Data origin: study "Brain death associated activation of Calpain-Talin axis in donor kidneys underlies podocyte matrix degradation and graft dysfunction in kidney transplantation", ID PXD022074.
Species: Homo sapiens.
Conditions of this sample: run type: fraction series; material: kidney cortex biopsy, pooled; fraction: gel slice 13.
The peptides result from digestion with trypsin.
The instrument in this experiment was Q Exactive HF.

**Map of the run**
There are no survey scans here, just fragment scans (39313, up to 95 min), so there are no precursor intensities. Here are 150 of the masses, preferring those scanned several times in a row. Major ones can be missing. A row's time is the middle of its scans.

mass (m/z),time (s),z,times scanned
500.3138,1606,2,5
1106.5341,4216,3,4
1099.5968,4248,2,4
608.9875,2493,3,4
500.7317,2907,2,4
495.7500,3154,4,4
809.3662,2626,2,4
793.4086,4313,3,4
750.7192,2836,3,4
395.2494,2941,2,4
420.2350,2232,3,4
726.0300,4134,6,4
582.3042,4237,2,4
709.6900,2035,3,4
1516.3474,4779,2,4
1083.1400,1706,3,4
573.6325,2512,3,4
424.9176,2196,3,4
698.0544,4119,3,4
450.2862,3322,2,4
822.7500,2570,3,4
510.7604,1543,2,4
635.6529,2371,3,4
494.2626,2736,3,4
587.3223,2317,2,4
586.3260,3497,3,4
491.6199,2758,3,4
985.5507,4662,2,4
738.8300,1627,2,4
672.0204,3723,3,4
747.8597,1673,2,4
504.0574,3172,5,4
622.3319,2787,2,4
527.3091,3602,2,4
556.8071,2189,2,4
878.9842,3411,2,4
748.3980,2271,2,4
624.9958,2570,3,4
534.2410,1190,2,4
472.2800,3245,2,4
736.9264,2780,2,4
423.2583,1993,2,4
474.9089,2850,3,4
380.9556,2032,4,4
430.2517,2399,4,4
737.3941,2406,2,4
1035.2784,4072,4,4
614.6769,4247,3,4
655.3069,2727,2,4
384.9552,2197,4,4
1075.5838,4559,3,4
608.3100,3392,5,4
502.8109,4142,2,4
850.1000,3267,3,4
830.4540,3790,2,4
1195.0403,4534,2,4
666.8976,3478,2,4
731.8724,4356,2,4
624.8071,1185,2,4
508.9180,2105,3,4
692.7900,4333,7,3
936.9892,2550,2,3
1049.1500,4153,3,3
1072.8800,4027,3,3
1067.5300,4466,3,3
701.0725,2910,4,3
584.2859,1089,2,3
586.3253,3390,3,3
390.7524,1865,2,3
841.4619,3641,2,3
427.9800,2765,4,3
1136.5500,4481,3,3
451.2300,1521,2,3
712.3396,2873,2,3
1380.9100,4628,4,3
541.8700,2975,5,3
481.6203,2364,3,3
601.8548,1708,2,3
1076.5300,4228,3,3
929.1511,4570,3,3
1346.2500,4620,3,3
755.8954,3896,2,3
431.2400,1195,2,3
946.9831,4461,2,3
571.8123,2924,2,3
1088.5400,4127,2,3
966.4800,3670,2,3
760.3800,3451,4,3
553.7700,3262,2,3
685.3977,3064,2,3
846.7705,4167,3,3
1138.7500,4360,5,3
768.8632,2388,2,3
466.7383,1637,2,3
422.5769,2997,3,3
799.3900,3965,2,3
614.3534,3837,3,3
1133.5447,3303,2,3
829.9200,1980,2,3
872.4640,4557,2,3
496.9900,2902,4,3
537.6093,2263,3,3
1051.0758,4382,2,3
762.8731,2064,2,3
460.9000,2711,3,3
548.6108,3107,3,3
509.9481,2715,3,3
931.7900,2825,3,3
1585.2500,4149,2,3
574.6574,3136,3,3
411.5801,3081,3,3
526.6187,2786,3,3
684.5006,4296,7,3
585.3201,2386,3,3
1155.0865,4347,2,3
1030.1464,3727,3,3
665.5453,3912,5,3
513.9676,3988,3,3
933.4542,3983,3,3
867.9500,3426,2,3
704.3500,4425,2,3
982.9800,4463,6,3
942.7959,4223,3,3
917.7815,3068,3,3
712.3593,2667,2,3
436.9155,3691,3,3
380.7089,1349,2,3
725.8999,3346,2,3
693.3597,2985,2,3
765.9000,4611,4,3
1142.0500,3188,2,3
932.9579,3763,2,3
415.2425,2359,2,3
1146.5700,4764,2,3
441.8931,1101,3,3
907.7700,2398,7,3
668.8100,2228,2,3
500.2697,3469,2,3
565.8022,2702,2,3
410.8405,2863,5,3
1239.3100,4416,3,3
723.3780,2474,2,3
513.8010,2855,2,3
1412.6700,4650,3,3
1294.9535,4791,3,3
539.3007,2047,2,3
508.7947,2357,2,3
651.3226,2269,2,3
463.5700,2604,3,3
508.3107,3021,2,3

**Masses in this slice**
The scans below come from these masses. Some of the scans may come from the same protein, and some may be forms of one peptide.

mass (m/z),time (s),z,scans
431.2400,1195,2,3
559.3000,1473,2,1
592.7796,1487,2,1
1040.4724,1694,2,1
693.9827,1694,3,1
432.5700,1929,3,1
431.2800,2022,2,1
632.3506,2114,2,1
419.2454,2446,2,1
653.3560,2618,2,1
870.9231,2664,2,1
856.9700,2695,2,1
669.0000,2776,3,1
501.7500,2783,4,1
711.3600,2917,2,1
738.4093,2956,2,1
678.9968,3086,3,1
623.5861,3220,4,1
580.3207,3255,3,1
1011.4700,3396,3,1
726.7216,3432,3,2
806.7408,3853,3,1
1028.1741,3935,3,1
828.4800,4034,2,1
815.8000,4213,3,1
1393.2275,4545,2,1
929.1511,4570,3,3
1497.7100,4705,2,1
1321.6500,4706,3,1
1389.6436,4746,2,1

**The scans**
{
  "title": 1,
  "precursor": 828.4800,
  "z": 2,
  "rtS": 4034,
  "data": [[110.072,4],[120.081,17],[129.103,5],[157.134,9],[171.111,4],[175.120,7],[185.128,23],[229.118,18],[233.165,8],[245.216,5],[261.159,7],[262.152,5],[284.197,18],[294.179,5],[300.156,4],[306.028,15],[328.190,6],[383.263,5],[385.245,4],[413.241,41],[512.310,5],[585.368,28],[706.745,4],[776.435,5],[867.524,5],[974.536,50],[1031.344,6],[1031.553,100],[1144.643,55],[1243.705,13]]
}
Peak annotations: {"175.120": "y1 +R", "262.152": "y2 +S", "585.368": "y5 +PLL", "974.536": "y8 +PYE", "1031.553": "y9 +G", "1144.643": "y10 +L", "1243.705": "y11 +V", "185.128": "b2 +AL", "284.197": "b3 +V", "413.241": "b4 +E", "512.310": "b5 +V", "157.134": "a2", "385.245": "a4", "171.111": "int(LG)", "229.118": "int(VE)", "328.190": "int(VEV)"}
Peptide matches:
1. ALVEVLGPYEPLLSR | 90%

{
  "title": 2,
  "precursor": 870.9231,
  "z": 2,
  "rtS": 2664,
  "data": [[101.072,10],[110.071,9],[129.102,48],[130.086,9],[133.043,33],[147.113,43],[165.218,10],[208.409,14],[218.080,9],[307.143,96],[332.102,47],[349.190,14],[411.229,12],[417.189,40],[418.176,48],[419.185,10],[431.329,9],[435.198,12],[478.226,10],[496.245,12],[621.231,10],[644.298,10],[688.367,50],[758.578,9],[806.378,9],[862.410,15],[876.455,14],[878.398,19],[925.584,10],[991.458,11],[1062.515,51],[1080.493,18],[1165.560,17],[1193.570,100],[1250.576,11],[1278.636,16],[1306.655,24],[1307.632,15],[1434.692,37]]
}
Peak annotations: {"147.113": "y1 +K", "307.143": "y2 +C(cam)", "435.198": "y3 +Q", "644.298": "b5", "878.398": "b7 +YA", "496.245": "b8(2+) +L", "1062.515": "b9 +A", "1193.570": "b10 +M", "1306.655": "b11 +I", "1434.692": "b12 +Q", "129.102": "y1-H2O", "130.086": "y1-NH3", "417.189": "y3-H2O", "418.176": "y3-NH3", "1165.560": "a10", "862.410": "precursor-NH3(2+)", "101.072": "imm(Q)", "133.043": "imm(C(cam))"}
Peptide matches:
1. ETRQEYALAMIQC(cam)K | 99%

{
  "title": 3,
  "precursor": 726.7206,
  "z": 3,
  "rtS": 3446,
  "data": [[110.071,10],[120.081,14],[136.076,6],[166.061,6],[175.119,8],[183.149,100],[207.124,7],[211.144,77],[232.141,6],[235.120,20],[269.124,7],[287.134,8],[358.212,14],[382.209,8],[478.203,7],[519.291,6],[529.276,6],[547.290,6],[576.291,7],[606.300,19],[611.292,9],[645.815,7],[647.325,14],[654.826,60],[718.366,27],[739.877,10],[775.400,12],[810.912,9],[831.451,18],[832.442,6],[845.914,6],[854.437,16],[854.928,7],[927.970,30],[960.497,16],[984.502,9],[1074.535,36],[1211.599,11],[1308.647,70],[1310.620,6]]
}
Peak annotations: {"175.119": "y1 +R", "576.291": "y4 +QIC(cam)", "647.325": "y5 +A", "718.366": "y6 +A", "831.451": "y7 +I", "960.497": "y8 +E", "1074.535": "y9 +N", "1211.599": "y10 +H", "606.300": "y10(2+)", "1308.647": "y11 +P", "654.826": "y11(2+)", "739.877": "y13(2+) +GL", "775.400": "y14(2+) +A", "810.912": "y15(2+) +A", "854.437": "y16(2+) +S", "927.970": "y17(2+) +F", "984.502": "y18(2+) +I", "211.144": "b2 +IP", "645.815": "y11-H2O(2+)", "845.914": "y16-NH3(2+)", "183.149": "a2", "207.124": "int(PH-CO)", "235.120": "int(PH)", "287.134": "int(SAAG)", "358.212": "int(PIF)", "478.203": "int(PHNE)", "110.071": "imm(H)", "120.081": "imm(F)"}
Peptide matches:
1. IPIFSAAGLPHNEIAAQIC(cam)R | 99%

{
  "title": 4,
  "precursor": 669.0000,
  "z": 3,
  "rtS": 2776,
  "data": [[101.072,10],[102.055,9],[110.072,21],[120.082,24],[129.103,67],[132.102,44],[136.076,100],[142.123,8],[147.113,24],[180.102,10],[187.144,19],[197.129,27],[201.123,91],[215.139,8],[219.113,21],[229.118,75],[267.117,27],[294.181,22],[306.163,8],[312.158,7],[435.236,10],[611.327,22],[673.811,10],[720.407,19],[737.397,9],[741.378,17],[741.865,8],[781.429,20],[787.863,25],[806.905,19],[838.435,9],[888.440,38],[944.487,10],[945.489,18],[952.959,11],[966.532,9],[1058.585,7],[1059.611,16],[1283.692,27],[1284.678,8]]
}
Peak annotations: {"147.113": "y1 +K", "294.181": "y2 +F", "197.129": "y3(2+) +V", "737.397": "y6 +WGT", "838.435": "y7 +T", "966.532": "y8 +K", "741.378": "y12(2+)", "806.905": "y13(2+) +M", "888.440": "y14(2+) +Y", "952.959": "y15(2+) +E", "229.118": "b2 +VE", "129.103": "y1-H2O", "201.123": "a2", "102.055": "imm(E)", "120.082": "imm(F)", "136.076": "imm(Y)"}
Peptide matches:
1. VEYMEEEKKTWGTVFK isolated at M+1 | 99%

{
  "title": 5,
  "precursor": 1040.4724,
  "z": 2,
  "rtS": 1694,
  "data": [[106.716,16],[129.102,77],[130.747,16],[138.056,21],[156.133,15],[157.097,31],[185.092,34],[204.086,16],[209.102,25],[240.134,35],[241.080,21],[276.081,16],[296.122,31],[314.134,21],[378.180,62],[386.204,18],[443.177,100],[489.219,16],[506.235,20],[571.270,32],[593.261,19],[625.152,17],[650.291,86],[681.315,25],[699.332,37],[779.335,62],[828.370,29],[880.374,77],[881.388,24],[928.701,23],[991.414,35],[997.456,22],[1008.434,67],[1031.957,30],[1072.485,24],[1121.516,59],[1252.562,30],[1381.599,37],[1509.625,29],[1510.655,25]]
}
Peak annotations: {"378.180": "y3 +C(cam)AK", "506.235": "y4 +Q", "593.261": "y5 +S", "650.291": "y6 +G", "779.335": "y7 +E", "880.374": "y8 +T", "1008.434": "y9 +Q", "1121.516": "y10 +L", "1252.562": "y11 +M", "1381.599": "y12 +E", "185.092": "b2 +SP", "314.134": "b3 +E", "443.177": "b4 +E", "571.270": "b5 +K", "699.332": "b6 +Q", "828.370": "b7 +E", "1072.485": "b9 +ML", "129.102": "y1-H2O", "489.219": "y4-NH3", "991.414": "y9-NH3", "296.122": "b3-H2O", "681.315": "b6-H2O", "157.097": "a2", "1031.957": "precursor-NH3(2+)", "386.204": "int(EKQ)"}
Peptide matches:
1. SPEEKQEMLQTEGSQC(cam)AK | 99%

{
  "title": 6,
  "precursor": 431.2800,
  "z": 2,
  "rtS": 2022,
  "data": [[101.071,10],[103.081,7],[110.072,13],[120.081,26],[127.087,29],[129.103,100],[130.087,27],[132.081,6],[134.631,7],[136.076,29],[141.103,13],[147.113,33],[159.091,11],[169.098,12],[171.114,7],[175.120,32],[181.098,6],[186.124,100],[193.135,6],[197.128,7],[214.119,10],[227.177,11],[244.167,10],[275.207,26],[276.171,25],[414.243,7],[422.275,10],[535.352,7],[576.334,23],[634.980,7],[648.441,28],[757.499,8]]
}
Peak annotations: {"147.113": "y1 +K", "275.207": "y2 +K", "422.275": "y3 +F", "535.352": "y4 +L", "648.441": "y5 +L", "214.119": "b2 +NV", "129.103": "y1-H2O", "130.087": "y1-NH3", "186.124": "a2", "276.171": "int(FK)", "120.081": "imm(F)"}
Peptide matches:
1. NVLLFKK | 95%

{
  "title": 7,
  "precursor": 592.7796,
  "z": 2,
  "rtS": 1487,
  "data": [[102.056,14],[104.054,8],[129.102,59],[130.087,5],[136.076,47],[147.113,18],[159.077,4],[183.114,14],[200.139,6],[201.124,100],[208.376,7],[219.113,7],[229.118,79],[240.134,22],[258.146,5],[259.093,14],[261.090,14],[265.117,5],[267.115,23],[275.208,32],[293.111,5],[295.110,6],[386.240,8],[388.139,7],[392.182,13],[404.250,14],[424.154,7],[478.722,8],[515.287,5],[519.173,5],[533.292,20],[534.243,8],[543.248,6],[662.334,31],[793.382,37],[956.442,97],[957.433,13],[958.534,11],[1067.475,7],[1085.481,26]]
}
Peak annotations: {"147.113": "y1 +K", "275.208": "y2 +K", "404.250": "y3 +E", "533.292": "y4 +E", "662.334": "y5 +E", "793.382": "y6 +M", "956.442": "y7 +Y", "478.722": "y7(2+)", "1085.481": "y8 +E", "543.248": "y8(2+)", "229.118": "b2 +VE", "392.182": "b3 +Y", "129.102": "y1-H2O", "130.087": "y1-NH3", "386.240": "y3-H2O", "515.287": "y4-H2O", "258.146": "y4-H2O(2+)", "1067.475": "y8-H2O", "534.243": "y8-H2O(2+)", "201.124": "a2", "259.093": "int(EE)", "261.090": "int(ME)", "265.117": "int(EY-CO)", "267.115": "int(YM-CO)", "293.111": "int(EY)", "295.110": "int(YM)", "424.154": "int(EYM)", "519.173": "int(MEEE)", "102.056": "imm(E)", "104.054": "imm(M)", "136.076": "imm(Y)"}
Peptide matches:
1. VEYMEEEKK | 99%

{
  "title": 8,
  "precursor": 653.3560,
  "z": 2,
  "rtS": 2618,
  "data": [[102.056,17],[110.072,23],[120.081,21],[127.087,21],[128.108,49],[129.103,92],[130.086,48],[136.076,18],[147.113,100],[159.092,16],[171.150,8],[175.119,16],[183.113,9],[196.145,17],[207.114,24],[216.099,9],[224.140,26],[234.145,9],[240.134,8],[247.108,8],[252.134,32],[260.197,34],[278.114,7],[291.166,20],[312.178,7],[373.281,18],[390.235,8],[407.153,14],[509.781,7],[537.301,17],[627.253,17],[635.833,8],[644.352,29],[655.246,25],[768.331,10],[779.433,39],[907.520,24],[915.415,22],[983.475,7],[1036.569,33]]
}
Peak annotations: {"147.113": "y1 +K", "260.197": "y2 +L", "373.281": "y3 +L", "779.433": "y6 +NYE", "907.520": "y7 +K", "1036.569": "y8 +E", "129.103": "y1-H2O", "130.086": "y1-NH3", "509.781": "y8-H2O(2+)", "252.134": "b2-H2O", "915.415": "b7-H2O", "128.108": "a1", "644.352": "precursor-H2O(2+)", "278.114": "int(NY)", "102.056": "imm(E)", "136.076": "imm(Y)"}
Peptide matches:
1. (ac)-LNEKNYELLK | 90%

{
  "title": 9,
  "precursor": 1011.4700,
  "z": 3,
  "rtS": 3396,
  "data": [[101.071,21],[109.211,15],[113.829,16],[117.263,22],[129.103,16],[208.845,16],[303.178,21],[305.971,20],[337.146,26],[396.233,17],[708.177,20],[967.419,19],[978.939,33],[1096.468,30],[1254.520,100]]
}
Peak annotations: {"303.178": "y2 +QR", "967.419": "y7", "1096.468": "y8 +E", "1254.520": "y10 +SA", "101.071": "imm(Q)"}
Peptide matches:
1. ANKVNWQSYLQGQM(ox)ISAEDC(cam)EFIQR isolated at M+1 | 15%
2. AN(deam)KVNWQSYLQGQM(ox)ISAEDC(cam)EFIQR | 15%
3. ANKVN(deam)WQSYLQGQM(ox)ISAEDC(cam)EFIQR | 15%
The 1 Da shift has two readings: isotope or deamidation.

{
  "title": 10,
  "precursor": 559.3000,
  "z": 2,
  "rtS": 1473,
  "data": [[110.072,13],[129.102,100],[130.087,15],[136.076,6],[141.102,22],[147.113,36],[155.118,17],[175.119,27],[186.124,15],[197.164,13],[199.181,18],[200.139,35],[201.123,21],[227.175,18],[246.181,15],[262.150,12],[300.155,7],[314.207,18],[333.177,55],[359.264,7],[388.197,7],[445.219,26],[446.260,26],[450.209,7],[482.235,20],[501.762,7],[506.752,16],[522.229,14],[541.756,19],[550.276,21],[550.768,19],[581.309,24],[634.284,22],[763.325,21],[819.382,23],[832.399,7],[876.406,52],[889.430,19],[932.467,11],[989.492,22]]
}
Peak annotations: {"175.119": "y1 +R", "634.284": "y5", "763.325": "y6 +E", "876.406": "y7 +I", "989.492": "y8 +I"}
Peptide matches:
1. KIIESDQER | 90%

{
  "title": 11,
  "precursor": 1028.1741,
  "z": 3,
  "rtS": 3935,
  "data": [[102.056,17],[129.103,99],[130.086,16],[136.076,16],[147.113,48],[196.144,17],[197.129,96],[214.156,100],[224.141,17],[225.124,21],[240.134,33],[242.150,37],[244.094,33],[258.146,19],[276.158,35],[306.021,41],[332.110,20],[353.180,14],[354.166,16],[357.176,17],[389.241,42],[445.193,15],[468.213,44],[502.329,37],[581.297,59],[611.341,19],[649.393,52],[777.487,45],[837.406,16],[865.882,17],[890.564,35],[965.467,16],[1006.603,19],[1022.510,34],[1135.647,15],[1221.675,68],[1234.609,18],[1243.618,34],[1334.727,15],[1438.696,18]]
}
Peak annotations: {"147.113": "y1 +K", "276.158": "y2 +E", "389.241": "y3 +L", "502.329": "y4 +L", "649.393": "y5 +F", "777.487": "y6 +K", "1221.675": "y10", "611.341": "y10(2+)", "242.150": "b2 +QL", "129.103": "y1-H2O", "130.086": "y1-NH3", "258.146": "y2-H2O", "224.141": "b2-H2O", "225.124": "b2-NH3", "353.180": "b3-H2O", "354.166": "b3-NH3", "468.213": "b4-NH3", "581.297": "b5-NH3", "837.406": "b7-H2O", "965.467": "b8-H2O", "865.882": "b14-H2O(2+)", "214.156": "a2", "1022.510": "precursor-NH3(3+)", "244.094": "int(EN)", "332.110": "int(SED)", "357.176": "int(LEN)", "445.193": "int(EDIS)", "102.056": "imm(E)", "136.076": "imm(Y)"}
Peptide matches:
1. QLENLEQQKYDDEDISEDIKFLLEK | 90%

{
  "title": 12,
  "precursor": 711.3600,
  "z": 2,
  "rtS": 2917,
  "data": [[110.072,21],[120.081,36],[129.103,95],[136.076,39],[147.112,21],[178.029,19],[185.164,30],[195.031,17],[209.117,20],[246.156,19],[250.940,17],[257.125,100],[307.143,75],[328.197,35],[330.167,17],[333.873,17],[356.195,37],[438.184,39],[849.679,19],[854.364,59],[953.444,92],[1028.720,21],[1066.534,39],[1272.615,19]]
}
Peak annotations: {"147.112": "y1 +K", "307.143": "y2 +C(cam)", "438.184": "y3 +M", "854.364": "y7", "953.444": "y8 +V", "1066.534": "y9 +L", "257.125": "b3 +AAN", "356.195": "b4 +V", "129.103": "y1-H2O", "328.197": "a4", "330.167": "int(ESL)"}
Peptide matches:
1. AANVLVSESLMC(cam)K | 99%

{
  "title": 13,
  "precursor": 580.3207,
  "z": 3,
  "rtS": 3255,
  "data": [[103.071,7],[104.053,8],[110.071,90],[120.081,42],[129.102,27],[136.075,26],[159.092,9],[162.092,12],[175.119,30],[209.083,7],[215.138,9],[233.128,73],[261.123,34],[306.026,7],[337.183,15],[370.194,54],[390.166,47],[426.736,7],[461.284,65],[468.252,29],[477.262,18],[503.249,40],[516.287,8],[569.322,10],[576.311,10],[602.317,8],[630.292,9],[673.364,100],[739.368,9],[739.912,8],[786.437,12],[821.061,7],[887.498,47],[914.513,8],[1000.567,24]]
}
Peak annotations: {"175.119": "y1 +R", "461.284": "y4 +GTK", "576.311": "y5 +D", "673.364": "y6 +P", "337.183": "y6(2+)", "786.437": "y7 +L", "887.498": "y8 +T", "1000.567": "y9 +L", "569.322": "y10(2+) +H", "739.912": "y13(2+) +EIV", "261.123": "b2 +(+26)-YA", "390.166": "b3 +E", "503.249": "b4 +I", "602.317": "b5 +V", "739.368": "b6 +H", "370.194": "b6(2+)", "426.736": "b7(2+) +L", "477.262": "b8(2+) +T", "468.252": "b8-H2O(2+)", "162.092": "a1", "233.128": "a2", "215.138": "int(LT)", "110.071": "imm(H)", "136.075": "imm(Y)"}
Peptide matches:
1. (+26)-YAEIVHLTLPDGTKR | 90%

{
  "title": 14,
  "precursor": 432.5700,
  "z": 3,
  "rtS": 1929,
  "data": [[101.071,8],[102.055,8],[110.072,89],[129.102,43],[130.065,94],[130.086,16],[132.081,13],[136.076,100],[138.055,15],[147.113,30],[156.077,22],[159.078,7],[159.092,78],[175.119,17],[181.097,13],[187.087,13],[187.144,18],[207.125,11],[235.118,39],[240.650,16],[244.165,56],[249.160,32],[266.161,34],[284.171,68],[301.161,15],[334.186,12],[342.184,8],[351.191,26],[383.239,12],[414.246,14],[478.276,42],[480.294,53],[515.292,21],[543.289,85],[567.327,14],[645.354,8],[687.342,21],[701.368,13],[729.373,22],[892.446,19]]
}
Peak annotations: {"147.113": "y1 +K", "284.171": "y2 +H", "383.239": "y3 +V", "480.294": "y4 +P", "240.650": "y4(2+)", "567.327": "y5 +S", "301.161": "b3 +SGR", "414.246": "b4 +L", "543.289": "b5 +E", "729.373": "b6 +W", "129.102": "y1-H2O", "130.086": "y1-NH3", "266.161": "y2-H2O", "515.292": "a5", "334.186": "int(PVH)", "102.055": "imm(E)", "110.072": "imm(H)", "159.092": "imm(W)"}
Peptide matches:
1. SGRLEWSPVHK | 90%

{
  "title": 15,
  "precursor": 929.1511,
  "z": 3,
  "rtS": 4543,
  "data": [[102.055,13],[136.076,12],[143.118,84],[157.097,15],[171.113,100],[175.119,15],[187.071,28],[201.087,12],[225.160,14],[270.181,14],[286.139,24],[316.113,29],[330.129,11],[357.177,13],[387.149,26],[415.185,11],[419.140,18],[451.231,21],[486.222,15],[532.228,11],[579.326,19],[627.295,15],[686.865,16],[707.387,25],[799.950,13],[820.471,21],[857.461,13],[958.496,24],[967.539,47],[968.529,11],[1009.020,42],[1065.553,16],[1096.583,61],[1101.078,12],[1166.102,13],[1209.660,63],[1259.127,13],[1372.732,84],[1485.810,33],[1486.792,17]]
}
Peak annotations: {"175.119": "y1 +R", "451.231": "y3 +FE", "579.326": "y4 +K", "707.387": "y5 +Q", "820.471": "y6 +L", "967.539": "y7 +F", "1096.583": "y8 +E", "1209.660": "y9 +L", "1372.732": "y10 +Y", "686.865": "y10(2+)", "1485.810": "y11 +L", "799.950": "y12(2+) +L", "857.461": "y13(2+) +D", "958.496": "y15(2+) +SD", "1009.020": "y16(2+) +T", "1065.553": "y17(2+) +L", "1101.078": "y18(2+) +A", "171.113": "b2 +AV", "270.181": "b3 +V", "143.118": "a2", "157.097": "int(VG)", "187.071": "int(GE)", "201.087": "int(EA)", "286.139": "int(VGE)", "316.113": "int(GEE)", "330.129": "int(EEA)", "387.149": "int(GEEA)", "415.185": "int(VGEE)", "419.140": "int(TSDD)", "102.055": "imm(E)", "136.076": "imm(Y)"}
Peptide matches:
1. AVVGEEALTSDDLLYLEFLQKFER | 99%

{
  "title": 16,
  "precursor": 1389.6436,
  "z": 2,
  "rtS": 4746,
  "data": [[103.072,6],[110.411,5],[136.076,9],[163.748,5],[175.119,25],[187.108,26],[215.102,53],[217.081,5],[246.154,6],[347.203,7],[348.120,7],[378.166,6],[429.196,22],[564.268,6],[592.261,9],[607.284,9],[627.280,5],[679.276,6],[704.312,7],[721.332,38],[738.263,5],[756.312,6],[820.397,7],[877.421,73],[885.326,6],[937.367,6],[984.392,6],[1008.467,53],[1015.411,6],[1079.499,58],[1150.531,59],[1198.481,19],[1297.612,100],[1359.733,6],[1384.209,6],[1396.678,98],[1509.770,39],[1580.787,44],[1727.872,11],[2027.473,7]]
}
Peak annotations: {"175.119": "y1 +R", "246.154": "y2 +A", "347.203": "y3 +T", "607.284": "y5 +ME", "721.332": "y6 +N", "820.397": "y7 +V", "877.421": "y8 +G", "1008.467": "y9 +M", "1079.499": "y10 +A", "1150.531": "y11 +A", "1297.612": "y12 +F", "1396.678": "y13 +V", "1509.770": "y14 +I", "1580.787": "y15 +A", "1727.872": "y16 +F", "215.102": "b2 +DV", "429.196": "b4 +VD", "592.261": "b5 +Y", "937.367": "b8 +SEE", "1198.481": "b10 +NF", "704.312": "y6-NH3", "187.108": "a2", "564.268": "a5", "217.081": "int(SE)", "378.166": "int(VDY)", "136.076": "imm(Y)"}
Peptide matches:
1. DVVDYSEENFAIVFAAMGVNMETAR | 99%

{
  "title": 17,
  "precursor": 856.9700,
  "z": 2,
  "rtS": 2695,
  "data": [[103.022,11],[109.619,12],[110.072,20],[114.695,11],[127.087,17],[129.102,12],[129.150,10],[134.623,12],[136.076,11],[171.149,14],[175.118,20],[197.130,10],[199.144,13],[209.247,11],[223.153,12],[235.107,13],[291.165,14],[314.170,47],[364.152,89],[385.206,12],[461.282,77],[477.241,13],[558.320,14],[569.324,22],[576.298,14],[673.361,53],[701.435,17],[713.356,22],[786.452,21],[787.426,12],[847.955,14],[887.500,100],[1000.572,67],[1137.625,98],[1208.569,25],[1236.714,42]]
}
Against scan 13, this peptide measures about 26.01 Da lighter. The peaks in common include that scan's y1, y4, y6, y7, y8 and y9. Moved by the same mass: that scan's b2 to 235.107, b3 to 364.152, b4 to 477.241, b5 to 576.298, b6 to 713.356.
Peak annotations: {"175.118": "y1 +R", "461.282": "y4 +GTK", "673.361": "y6 +PD", "786.452": "y7 +L", "887.500": "y8 +T", "1000.572": "y9 +L", "1236.714": "y11 +VH", "235.107": "b2 +YA", "364.152": "b3 +E", "477.241": "b4 +I", "576.298": "b5 +V", "713.356": "b6 +H", "1137.625": "b10", "569.324": "b10(2+)", "847.955": "precursor-H2O(2+)", "314.170": "int(AEI)", "110.072": "imm(H)", "136.076": "imm(Y)"}
Peptide matches:
1. YAEIVHLTLPDGTKR | 99%

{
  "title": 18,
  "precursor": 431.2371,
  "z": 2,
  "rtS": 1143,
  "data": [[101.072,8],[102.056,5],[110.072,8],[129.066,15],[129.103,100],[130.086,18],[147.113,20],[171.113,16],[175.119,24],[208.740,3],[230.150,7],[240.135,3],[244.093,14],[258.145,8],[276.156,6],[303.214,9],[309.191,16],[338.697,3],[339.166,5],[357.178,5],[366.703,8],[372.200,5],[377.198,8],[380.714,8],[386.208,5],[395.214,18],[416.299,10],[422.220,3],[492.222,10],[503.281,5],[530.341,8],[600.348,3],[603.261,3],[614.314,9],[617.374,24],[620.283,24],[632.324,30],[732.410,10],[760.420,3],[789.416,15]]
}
Peak annotations: {"147.113": "y1 +K", "276.156": "y2 +E", "503.281": "y4 +NL", "632.324": "y5 +E", "760.420": "y6 +K", "380.714": "y6(2+)", "230.150": "b2 +TK", "129.103": "y1-H2O", "130.086": "y1-NH3", "258.145": "y2-H2O", "614.314": "y5-H2O", "372.200": "y6-NH3(2+)", "339.166": "int(ENL-H2O)", "357.178": "int(ENL)", "102.056": "imm(E)"}
Peptide matches:
1. TKENLEK | 99%

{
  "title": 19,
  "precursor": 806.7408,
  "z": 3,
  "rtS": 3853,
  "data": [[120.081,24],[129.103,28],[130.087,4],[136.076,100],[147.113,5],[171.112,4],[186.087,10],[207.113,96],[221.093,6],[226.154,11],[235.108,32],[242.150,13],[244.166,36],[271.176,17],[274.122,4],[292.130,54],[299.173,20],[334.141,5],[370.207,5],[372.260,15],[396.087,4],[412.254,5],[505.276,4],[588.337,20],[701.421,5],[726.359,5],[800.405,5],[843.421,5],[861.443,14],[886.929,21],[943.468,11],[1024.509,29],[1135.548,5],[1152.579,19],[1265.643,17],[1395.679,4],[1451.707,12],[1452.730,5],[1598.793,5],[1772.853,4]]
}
Peak annotations: {"147.113": "y1 +K", "244.166": "y2 +P", "372.260": "y3 +K", "588.337": "y5 +SE", "701.421": "y6 +L", "861.443": "y7 +C(cam)", "1152.579": "y9 +QY", "1265.643": "y10 +L", "1451.707": "y12 +GE", "726.359": "y12(2+)", "1598.793": "y13 +F", "843.421": "y14(2+) +S", "1772.853": "y15 +S", "886.929": "y15(2+)", "943.468": "y16(2+) +L", "235.108": "b2 +AY", "292.130": "b3 +G", "1024.509": "b11", "129.103": "y1-H2O", "130.087": "y1-NH3", "226.154": "y2-H2O", "242.150": "y4-H2O(2+)", "274.122": "b3-H2O", "1135.548": "b12-H2O", "207.113": "a2", "171.112": "int(GL)", "186.087": "int(GAG)", "221.093": "int(YG)", "299.173": "int(GAGL)", "334.141": "int(FGE)", "120.081": "imm(F)", "136.076": "imm(Y)"}
Peptide matches:
1. AYGAGLLSSFGELQYC(cam)LSEKPK | 99%

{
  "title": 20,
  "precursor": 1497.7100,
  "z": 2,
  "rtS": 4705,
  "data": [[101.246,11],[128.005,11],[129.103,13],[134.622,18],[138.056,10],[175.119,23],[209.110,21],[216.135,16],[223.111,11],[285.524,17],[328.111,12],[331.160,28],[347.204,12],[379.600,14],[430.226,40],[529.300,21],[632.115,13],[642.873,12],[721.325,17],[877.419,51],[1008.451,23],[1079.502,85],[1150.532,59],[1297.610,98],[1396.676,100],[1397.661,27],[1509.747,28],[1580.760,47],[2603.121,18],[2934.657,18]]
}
Peak annotations: {"175.119": "y1 +R", "347.204": "y3 +TA", "721.325": "y6 +NME", "877.419": "y8 +GV", "1008.451": "y9 +M", "1079.502": "y10 +A", "1150.532": "y11 +A", "1297.610": "y12 +F", "1396.676": "y13 +V", "1509.747": "y14 +I", "216.135": "b2 +SK", "331.160": "b3 +D", "430.226": "b4 +V", "529.300": "b5 +V"}
Peptide matches:
1. SKDVVDYSEENFAIVFAAMGVNMETAR isolated at M+1 | 95%

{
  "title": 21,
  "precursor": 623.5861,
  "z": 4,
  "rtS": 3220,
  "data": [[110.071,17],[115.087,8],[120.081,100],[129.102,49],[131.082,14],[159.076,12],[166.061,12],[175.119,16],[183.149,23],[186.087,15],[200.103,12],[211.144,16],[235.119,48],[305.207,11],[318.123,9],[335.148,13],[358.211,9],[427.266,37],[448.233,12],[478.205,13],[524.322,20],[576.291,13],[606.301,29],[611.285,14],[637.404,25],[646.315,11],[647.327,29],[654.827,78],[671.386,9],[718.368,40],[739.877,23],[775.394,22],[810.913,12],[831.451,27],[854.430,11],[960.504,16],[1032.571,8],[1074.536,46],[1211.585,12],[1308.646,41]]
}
Against scan 3, the neutral mass is about 313.18 Da heavier. The peaks in common include scan 3's y10, y10(2+), y11, y11(2+), y13(2+), y14(2+), y15(2+) and y16(2+). Shifted by that mass: scan 3's b2 to 524.322 (b5 here).
Peak annotations: {"175.119": "y1 +R", "335.148": "y2 +C(cam)", "448.233": "y3 +I", "576.291": "y4 +Q", "647.327": "y5 +A", "718.368": "y6 +A", "831.451": "y7 +I", "1074.536": "y9 +NE", "1211.585": "y10 +H", "606.301": "y10(2+)", "1308.646": "y11 +P", "654.827": "y11(2+)", "739.877": "y13(2+) +GL", "775.394": "y14(2+) +A", "810.913": "y15(2+) +A", "854.430": "y16(2+) +S", "186.087": "b2 +GQ", "427.266": "b4 +KI", "524.322": "b5 +P", "637.404": "b6 +I", "318.123": "y2-NH3", "646.315": "y11-NH3(2+)", "131.082": "int(SA-CO)", "159.076": "int(SA)", "183.149": "int(IP-CO)", "200.103": "int(AQ)", "211.144": "int(IP)", "235.119": "int(PH)", "358.211": "int(PIF)", "478.205": "int(PHNE)", "110.071": "imm(H)", "120.081": "imm(F)"}
Peptide matches:
1. GQKIPIFSAAGLPHNEIAAQIC(cam)R | 99%

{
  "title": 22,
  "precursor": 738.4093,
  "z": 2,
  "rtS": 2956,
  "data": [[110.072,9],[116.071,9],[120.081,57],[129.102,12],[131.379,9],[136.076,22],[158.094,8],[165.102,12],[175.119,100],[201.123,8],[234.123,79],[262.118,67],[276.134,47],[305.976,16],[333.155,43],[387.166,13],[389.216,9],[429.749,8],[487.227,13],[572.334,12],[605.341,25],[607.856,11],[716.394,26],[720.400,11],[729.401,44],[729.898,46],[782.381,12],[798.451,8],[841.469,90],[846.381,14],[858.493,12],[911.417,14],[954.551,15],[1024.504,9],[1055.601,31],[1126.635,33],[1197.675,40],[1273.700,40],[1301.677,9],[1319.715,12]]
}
Peak annotations: {"175.119": "y1 +R", "605.341": "y5", "858.493": "y7 +PR", "429.749": "y7(2+)", "572.334": "y10(2+) +ATI", "607.856": "y11(2+) +A", "262.118": "b2 +NF", "333.155": "b3 +A", "158.094": "y1-NH3", "841.469": "y7-NH3", "954.551": "y8-NH3", "1055.601": "y9-NH3", "1126.635": "y10-NH3", "1197.675": "y11-NH3", "387.166": "b4-NH3", "487.227": "b5-H2O", "234.123": "a2", "729.401": "precursor-H2O(2+)", "729.898": "precursor-NH3(2+)", "120.081": "imm(F)"}
Peptide matches:
1. NFAATIPRPFSVR | 90%

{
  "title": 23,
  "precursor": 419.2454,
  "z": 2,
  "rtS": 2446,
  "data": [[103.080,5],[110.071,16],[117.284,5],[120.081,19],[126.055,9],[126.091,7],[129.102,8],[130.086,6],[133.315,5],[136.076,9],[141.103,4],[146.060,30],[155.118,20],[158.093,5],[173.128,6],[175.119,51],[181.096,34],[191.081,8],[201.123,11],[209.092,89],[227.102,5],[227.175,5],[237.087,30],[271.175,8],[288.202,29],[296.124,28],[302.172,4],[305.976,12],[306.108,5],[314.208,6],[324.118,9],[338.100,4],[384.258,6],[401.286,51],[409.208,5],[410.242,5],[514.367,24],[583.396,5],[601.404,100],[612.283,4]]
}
Peak annotations: {"175.119": "y1 +R", "288.202": "y2 +I", "401.286": "y3 +L", "209.092": "b2 +(pyro)-QP", "158.093": "y1-NH3", "271.175": "y2-NH3", "384.258": "y3-NH3", "191.081": "b2-H2O", "181.096": "a2", "410.242": "precursor-H2O(2+)", "227.175": "int(LI)"}
Peptide matches:
1. (pyro)-QPLDLIR | 45%
2. (pyro)-QPIDLIR | 45%
These differ only by I and L, which have the same mass.

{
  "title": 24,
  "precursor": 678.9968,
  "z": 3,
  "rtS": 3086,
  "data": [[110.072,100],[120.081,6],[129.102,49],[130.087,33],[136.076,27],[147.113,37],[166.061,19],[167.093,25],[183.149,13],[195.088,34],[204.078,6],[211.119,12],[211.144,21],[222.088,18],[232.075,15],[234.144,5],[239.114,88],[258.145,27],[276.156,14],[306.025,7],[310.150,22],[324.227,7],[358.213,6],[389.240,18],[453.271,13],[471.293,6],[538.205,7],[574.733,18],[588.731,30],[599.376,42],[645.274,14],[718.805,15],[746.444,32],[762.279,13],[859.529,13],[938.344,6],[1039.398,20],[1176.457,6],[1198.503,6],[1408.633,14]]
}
Peak annotations: {"147.113": "y1 +K", "276.156": "y2 +E", "389.240": "y3 +L", "599.376": "y5 +PL", "746.444": "y6 +F", "859.529": "y7 +I", "239.114": "b2 +TH", "310.150": "b3 +A", "1039.398": "b8", "1176.457": "b9 +H", "588.731": "b9(2+)", "645.274": "b10(2+) +I", "718.805": "b11(2+) +F", "129.102": "y1-H2O", "130.087": "y1-NH3", "258.145": "y2-H2O", "211.119": "a2", "183.149": "int(PL-CO)", "204.078": "int(AC(cam)-CO)", "211.144": "int(PL)", "232.075": "int(AC(cam))", "324.227": "int(PLL)", "358.213": "int(IFP)", "453.271": "int(PLLE)", "110.072": "imm(H)", "120.081": "imm(F)", "136.076": "imm(Y)"}
Peptide matches:
1. THAC(cam)YEYNHIFPLLEK | 99%

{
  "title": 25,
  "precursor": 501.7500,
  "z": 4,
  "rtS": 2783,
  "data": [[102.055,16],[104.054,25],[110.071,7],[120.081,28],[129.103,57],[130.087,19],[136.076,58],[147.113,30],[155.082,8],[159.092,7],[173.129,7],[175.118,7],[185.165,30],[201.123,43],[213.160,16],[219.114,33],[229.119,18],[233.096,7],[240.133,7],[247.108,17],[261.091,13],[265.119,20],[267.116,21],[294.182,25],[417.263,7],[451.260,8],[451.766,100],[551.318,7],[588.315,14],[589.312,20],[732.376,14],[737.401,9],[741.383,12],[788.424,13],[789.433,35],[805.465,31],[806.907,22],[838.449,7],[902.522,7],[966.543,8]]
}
Peak annotations: {"147.113": "y1 +K", "294.182": "y2 +F", "551.318": "y5 +GTV", "737.401": "y6 +W", "838.449": "y7 +T", "966.543": "y8 +K", "741.383": "y12(2+)", "806.907": "y13(2+) +M", "229.119": "b2 +VE", "129.103": "y1-H2O", "130.087": "y1-NH3", "732.376": "y12-H2O(2+)", "201.123": "a2", "233.096": "int(ME-CO)", "261.091": "int(ME)", "102.055": "imm(E)", "104.054": "imm(M)", "120.081": "imm(F)", "136.076": "imm(Y)", "159.092": "imm(W)"}
Peptide matches:
1. VEYMEEEKKTWGTVFK | 99%

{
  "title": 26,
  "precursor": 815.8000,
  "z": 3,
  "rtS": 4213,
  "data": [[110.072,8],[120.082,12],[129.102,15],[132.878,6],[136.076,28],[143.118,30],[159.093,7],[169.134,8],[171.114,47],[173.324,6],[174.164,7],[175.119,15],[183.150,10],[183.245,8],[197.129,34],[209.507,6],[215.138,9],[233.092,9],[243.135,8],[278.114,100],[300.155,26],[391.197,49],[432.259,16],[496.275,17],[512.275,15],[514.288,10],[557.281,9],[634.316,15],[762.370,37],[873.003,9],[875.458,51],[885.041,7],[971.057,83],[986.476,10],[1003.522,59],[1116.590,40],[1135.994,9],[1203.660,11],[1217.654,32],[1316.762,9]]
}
Peak annotations: {"175.119": "y1 +R", "1203.660": "y10", "1316.762": "y11 +L", "873.003": "y15(2+)", "971.057": "y17(2+) +PV", "278.114": "b2 +YN", "391.197": "b3 +I", "512.275": "int(PVLSD)", "136.076": "imm(Y)"}
Peptide matches:
1. YNIIPVLSDILQESVKEKVTR isolated at M+1 | 90%

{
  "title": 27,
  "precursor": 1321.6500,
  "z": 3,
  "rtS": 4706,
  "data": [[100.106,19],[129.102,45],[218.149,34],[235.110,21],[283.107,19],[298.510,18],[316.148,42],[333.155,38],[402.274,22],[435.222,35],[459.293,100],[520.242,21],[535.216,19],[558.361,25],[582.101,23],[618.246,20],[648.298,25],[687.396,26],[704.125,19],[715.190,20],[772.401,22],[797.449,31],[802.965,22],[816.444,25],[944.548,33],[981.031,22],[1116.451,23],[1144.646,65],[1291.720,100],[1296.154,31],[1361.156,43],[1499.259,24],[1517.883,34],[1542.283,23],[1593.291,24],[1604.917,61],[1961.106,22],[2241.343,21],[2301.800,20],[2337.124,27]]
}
Peak annotations: {"218.149": "y2 +AK", "402.274": "y4 +AL", "459.293": "y5 +G", "558.361": "y6 +V", "687.396": "y7 +E", "816.444": "y8 +E", "944.548": "y9 +K", "1144.646": "y11 +SL", "1291.720": "y12 +F", "1517.883": "y14 +LI", "1604.917": "y15 +S", "802.965": "y15(2+)", "1961.106": "y19", "1361.156": "y25(2+)", "1499.259": "y27(2+) +YI", "1593.291": "y29(2+) +TS", "316.148": "b3 +LSD", "520.242": "b5 +FG", "648.298": "b6 +Q", "129.102": "y1-H2O", "333.155": "int(FGQ)"}
Peptide matches:
1. LSDFGQETSYIEDNC(cam)NQN(deam)GAISLIFSLKEEVGALAK isolated at M+1 | 60%
2. LSDFGQETSYIEDNC(cam)NQNGAISLIFSLKEEVGALAK isolated at M+2 | 20%
The 1 Da shift has two readings: isotope or deamidation.

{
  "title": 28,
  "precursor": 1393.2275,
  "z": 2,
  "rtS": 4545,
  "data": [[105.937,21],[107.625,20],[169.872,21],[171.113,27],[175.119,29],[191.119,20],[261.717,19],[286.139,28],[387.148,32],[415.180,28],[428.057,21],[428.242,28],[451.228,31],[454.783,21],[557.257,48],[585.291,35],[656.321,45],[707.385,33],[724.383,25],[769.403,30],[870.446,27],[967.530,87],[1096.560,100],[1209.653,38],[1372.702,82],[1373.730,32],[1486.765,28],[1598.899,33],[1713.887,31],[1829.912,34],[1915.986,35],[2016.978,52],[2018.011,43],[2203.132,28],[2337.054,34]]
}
Same neutral mass as scan 15, at another charge and at about the same time. Recurring here: that scan's b2, y1, y3, y5, y7, y8, y9 and y10.
Peak annotations: {"175.119": "y1 +R", "451.228": "y3 +FE", "707.385": "y5 +QK", "967.530": "y7 +FL", "1096.560": "y8 +E", "1209.653": "y9 +L", "1372.702": "y10 +Y", "1598.899": "y12 +LL", "1713.887": "y13 +D", "1915.986": "y15 +SD", "2016.978": "y16 +T", "171.113": "b2 +AV", "585.291": "b6", "656.321": "b7 +A", "769.403": "b8 +L", "870.446": "b9 +T", "286.139": "int(VGE)", "387.148": "int(GEEA)", "415.180": "int(VGEE)"}
Peptide matches:
1. AVVGEEALTSDDLLYLEFLQKFER | 90%

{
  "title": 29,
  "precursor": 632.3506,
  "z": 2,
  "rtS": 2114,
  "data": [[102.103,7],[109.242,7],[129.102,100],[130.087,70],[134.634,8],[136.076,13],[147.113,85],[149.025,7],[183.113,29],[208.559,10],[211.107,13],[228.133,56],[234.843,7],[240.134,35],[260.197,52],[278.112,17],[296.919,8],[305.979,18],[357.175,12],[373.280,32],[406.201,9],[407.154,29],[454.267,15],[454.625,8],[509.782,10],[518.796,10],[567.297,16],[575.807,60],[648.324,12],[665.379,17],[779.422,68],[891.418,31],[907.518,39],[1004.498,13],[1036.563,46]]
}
Relative to scan 8, the neutral mass is about 42.01 Da lighter. Shared peaks include scan 8's y1, y2, y3, y6, y7 and y8.
Peak annotations: {"147.113": "y1 +K", "260.197": "y2 +L", "373.280": "y3 +L", "665.379": "y5 +YE", "779.422": "y6 +N", "907.518": "y7 +K", "454.267": "y7(2+)", "1036.563": "y8 +E", "518.796": "y8(2+)", "575.807": "y9(2+) +N", "228.133": "b2 +LN", "357.175": "b3 +E", "891.418": "b7", "1004.498": "b8 +L", "129.102": "y1-H2O", "130.087": "y1-NH3", "509.782": "y8-H2O(2+)", "567.297": "y9-NH3(2+)", "211.107": "b2-NH3", "278.112": "int(NY)", "407.154": "int(NYE)", "136.076": "imm(Y)"}
Peptide matches:
1. LNEKNYELLK | 99%

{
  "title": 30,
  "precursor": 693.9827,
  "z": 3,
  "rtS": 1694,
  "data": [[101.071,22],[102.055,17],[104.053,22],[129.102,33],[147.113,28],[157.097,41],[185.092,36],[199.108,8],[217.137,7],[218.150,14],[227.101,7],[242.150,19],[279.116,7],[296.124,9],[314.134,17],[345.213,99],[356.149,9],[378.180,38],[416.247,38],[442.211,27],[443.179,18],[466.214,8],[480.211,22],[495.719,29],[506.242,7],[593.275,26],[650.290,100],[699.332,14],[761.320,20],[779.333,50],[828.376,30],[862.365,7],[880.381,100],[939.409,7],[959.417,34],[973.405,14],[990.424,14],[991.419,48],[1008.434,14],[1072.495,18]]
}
The same neutral mass as scan 5, at another charge and at about the same time. Shared peaks include that scan's b9, y3, y4, y5, y6, y7, y8 and y9.
Peak annotations: {"147.113": "y1 +K", "218.150": "y2 +A", "378.180": "y3 +C(cam)", "506.242": "y4 +Q", "593.275": "y5 +S", "650.290": "y6 +G", "779.333": "y7 +E", "880.381": "y8 +T", "1008.434": "y9 +Q", "185.092": "b2 +SP", "314.134": "b3 +E", "443.179": "b4 +E", "699.332": "b6 +KQ", "828.376": "b7 +E", "959.417": "b8 +M", "480.211": "b8(2+)", "1072.495": "b9 +L", "129.102": "y1-H2O", "761.320": "y7-H2O", "862.365": "y8-H2O", "990.424": "y9-H2O", "991.419": "y9-NH3", "495.719": "y9-H2O(2+)", "939.409": "y16-H2O(2+)", "296.124": "b3-H2O", "157.097": "a2", "199.108": "int(PE-CO)", "227.101": "int(PE)", "242.150": "int(LQ)", "356.149": "int(PEE)", "101.071": "imm(Q)", "102.055": "imm(E)", "104.053": "imm(M)"}
Peptide matches:
1. SPEEKQEMLQTEGSQC(cam)AK | 99%

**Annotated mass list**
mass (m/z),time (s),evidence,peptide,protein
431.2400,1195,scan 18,TKENLEK,CAVIN1
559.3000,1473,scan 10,KIIESDQER,DNAJB7
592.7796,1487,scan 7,VEYMEEEKK,PAH
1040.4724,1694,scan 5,SPEEKQEMLQTEGSQC(cam)AK,ATP6V1H
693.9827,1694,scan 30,SPEEKQEMLQTEGSQC(cam)AK,ATP6V1H
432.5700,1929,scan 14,SGRLEWSPVHK,ATP6V1H
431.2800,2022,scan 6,NVLLFKK,RETREG3
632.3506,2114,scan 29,LNEKNYELLK,ATP6V1H
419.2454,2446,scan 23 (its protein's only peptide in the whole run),(pyro)-QPLDLIR (I or L uncertain),ANO3 (or a close relative) (rests on one peptide)
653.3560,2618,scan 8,(ac)-LNEKNYELLK,ATP6V1H
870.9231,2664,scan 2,ETRQEYALAMIQC(cam)K,ATP6V1H
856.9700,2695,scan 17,YAEIVHLTLPDGTKR,ATP6V1B2
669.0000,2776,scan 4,VEYMEEEKKTWGTVFK isolated at M+1,PAH
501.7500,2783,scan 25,VEYMEEEKKTWGTVFK,PAH
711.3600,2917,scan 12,AANVLVSESLMC(cam)K,LYN
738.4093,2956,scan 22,NFAATIPRPFSVR,PAH
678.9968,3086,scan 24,THAC(cam)YEYNHIFPLLEK,PAH
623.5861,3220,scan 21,GQKIPIFSAAGLPHNEIAAQIC(cam)R,ATP6V1B2 (or a close relative)
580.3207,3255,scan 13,(+26)-YAEIVHLTLPDGTKR,ATP6V1B2
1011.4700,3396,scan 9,ANKVNWQSYLQGQM(ox)ISAEDC(cam)EFIQR isolated at M+1 (only a guess),"ATP6V1H, if the peptide is right"
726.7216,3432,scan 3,IPIFSAAGLPHNEIAAQIC(cam)R,ATP6V1B2 (or a close relative)
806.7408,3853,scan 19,AYGAGLLSSFGELQYC(cam)LSEKPK,PAH
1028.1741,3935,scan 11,QLENLEQQKYDDEDISEDIKFLLEK,ATP6V1H
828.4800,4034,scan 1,ALVEVLGPYEPLLSR,RETREG3
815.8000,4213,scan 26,YNIIPVLSDILQESVKEKVTR isolated at M+1,ATP6V1H
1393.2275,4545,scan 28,AVVGEEALTSDDLLYLEFLQKFER,ATP6V1B2
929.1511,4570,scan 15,AVVGEEALTSDDLLYLEFLQKFER,ATP6V1B2
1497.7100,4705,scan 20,SKDVVDYSEENFAIVFAAMGVNMETAR isolated at M+1,ATP6V1B2
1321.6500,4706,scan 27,LSDFGQETSYIEDNC(cam)NQN(deam)GAISLIFSLKEEVGALAK isolated at M+1 (uncertain),"PAH, if the peptide is right"
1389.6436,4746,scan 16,DVVDYSEENFAIVFAAMGVNMETAR,ATP6V1B2

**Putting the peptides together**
- Scans 1 and 6: 2 peptides of Reticulophagy regulator 3 (RETREG3, Q86VR2). These scans cover residues 41-55 and 157-163 of its 466 residues.
- Scans 2, 5, 8, 11, 14, 26, 29 and 30: 6 peptides of V-type proton ATPase subunit H (ATP6V1H, Q9UI12). These scans cover residues 58-75, 263-283, 300-313, 317-341, 361-371 and 383-392 of its 483 residues. Scan 9 may belong here too.
- Scans 3, 13, 15, 16, 17, 20, 21 and 28: 6 peptides of V-type proton ATPase subunit B, brain isoform (ATP6V1B2, P21281). These scans cover residues 68-82, 186-208, 216-242 and 437-460 of its 511 residues. 2 of the peptides could also come from a close relative.
- Scans 4, 7, 19, 22, 24 and 25: 5 peptides of Phenylalanine-4-hydroxylase (PAH, P00439). These scans cover residues 177-192, 200-215, 342-363 and 401-413 of its 452 residues. Scan 27 may belong here too.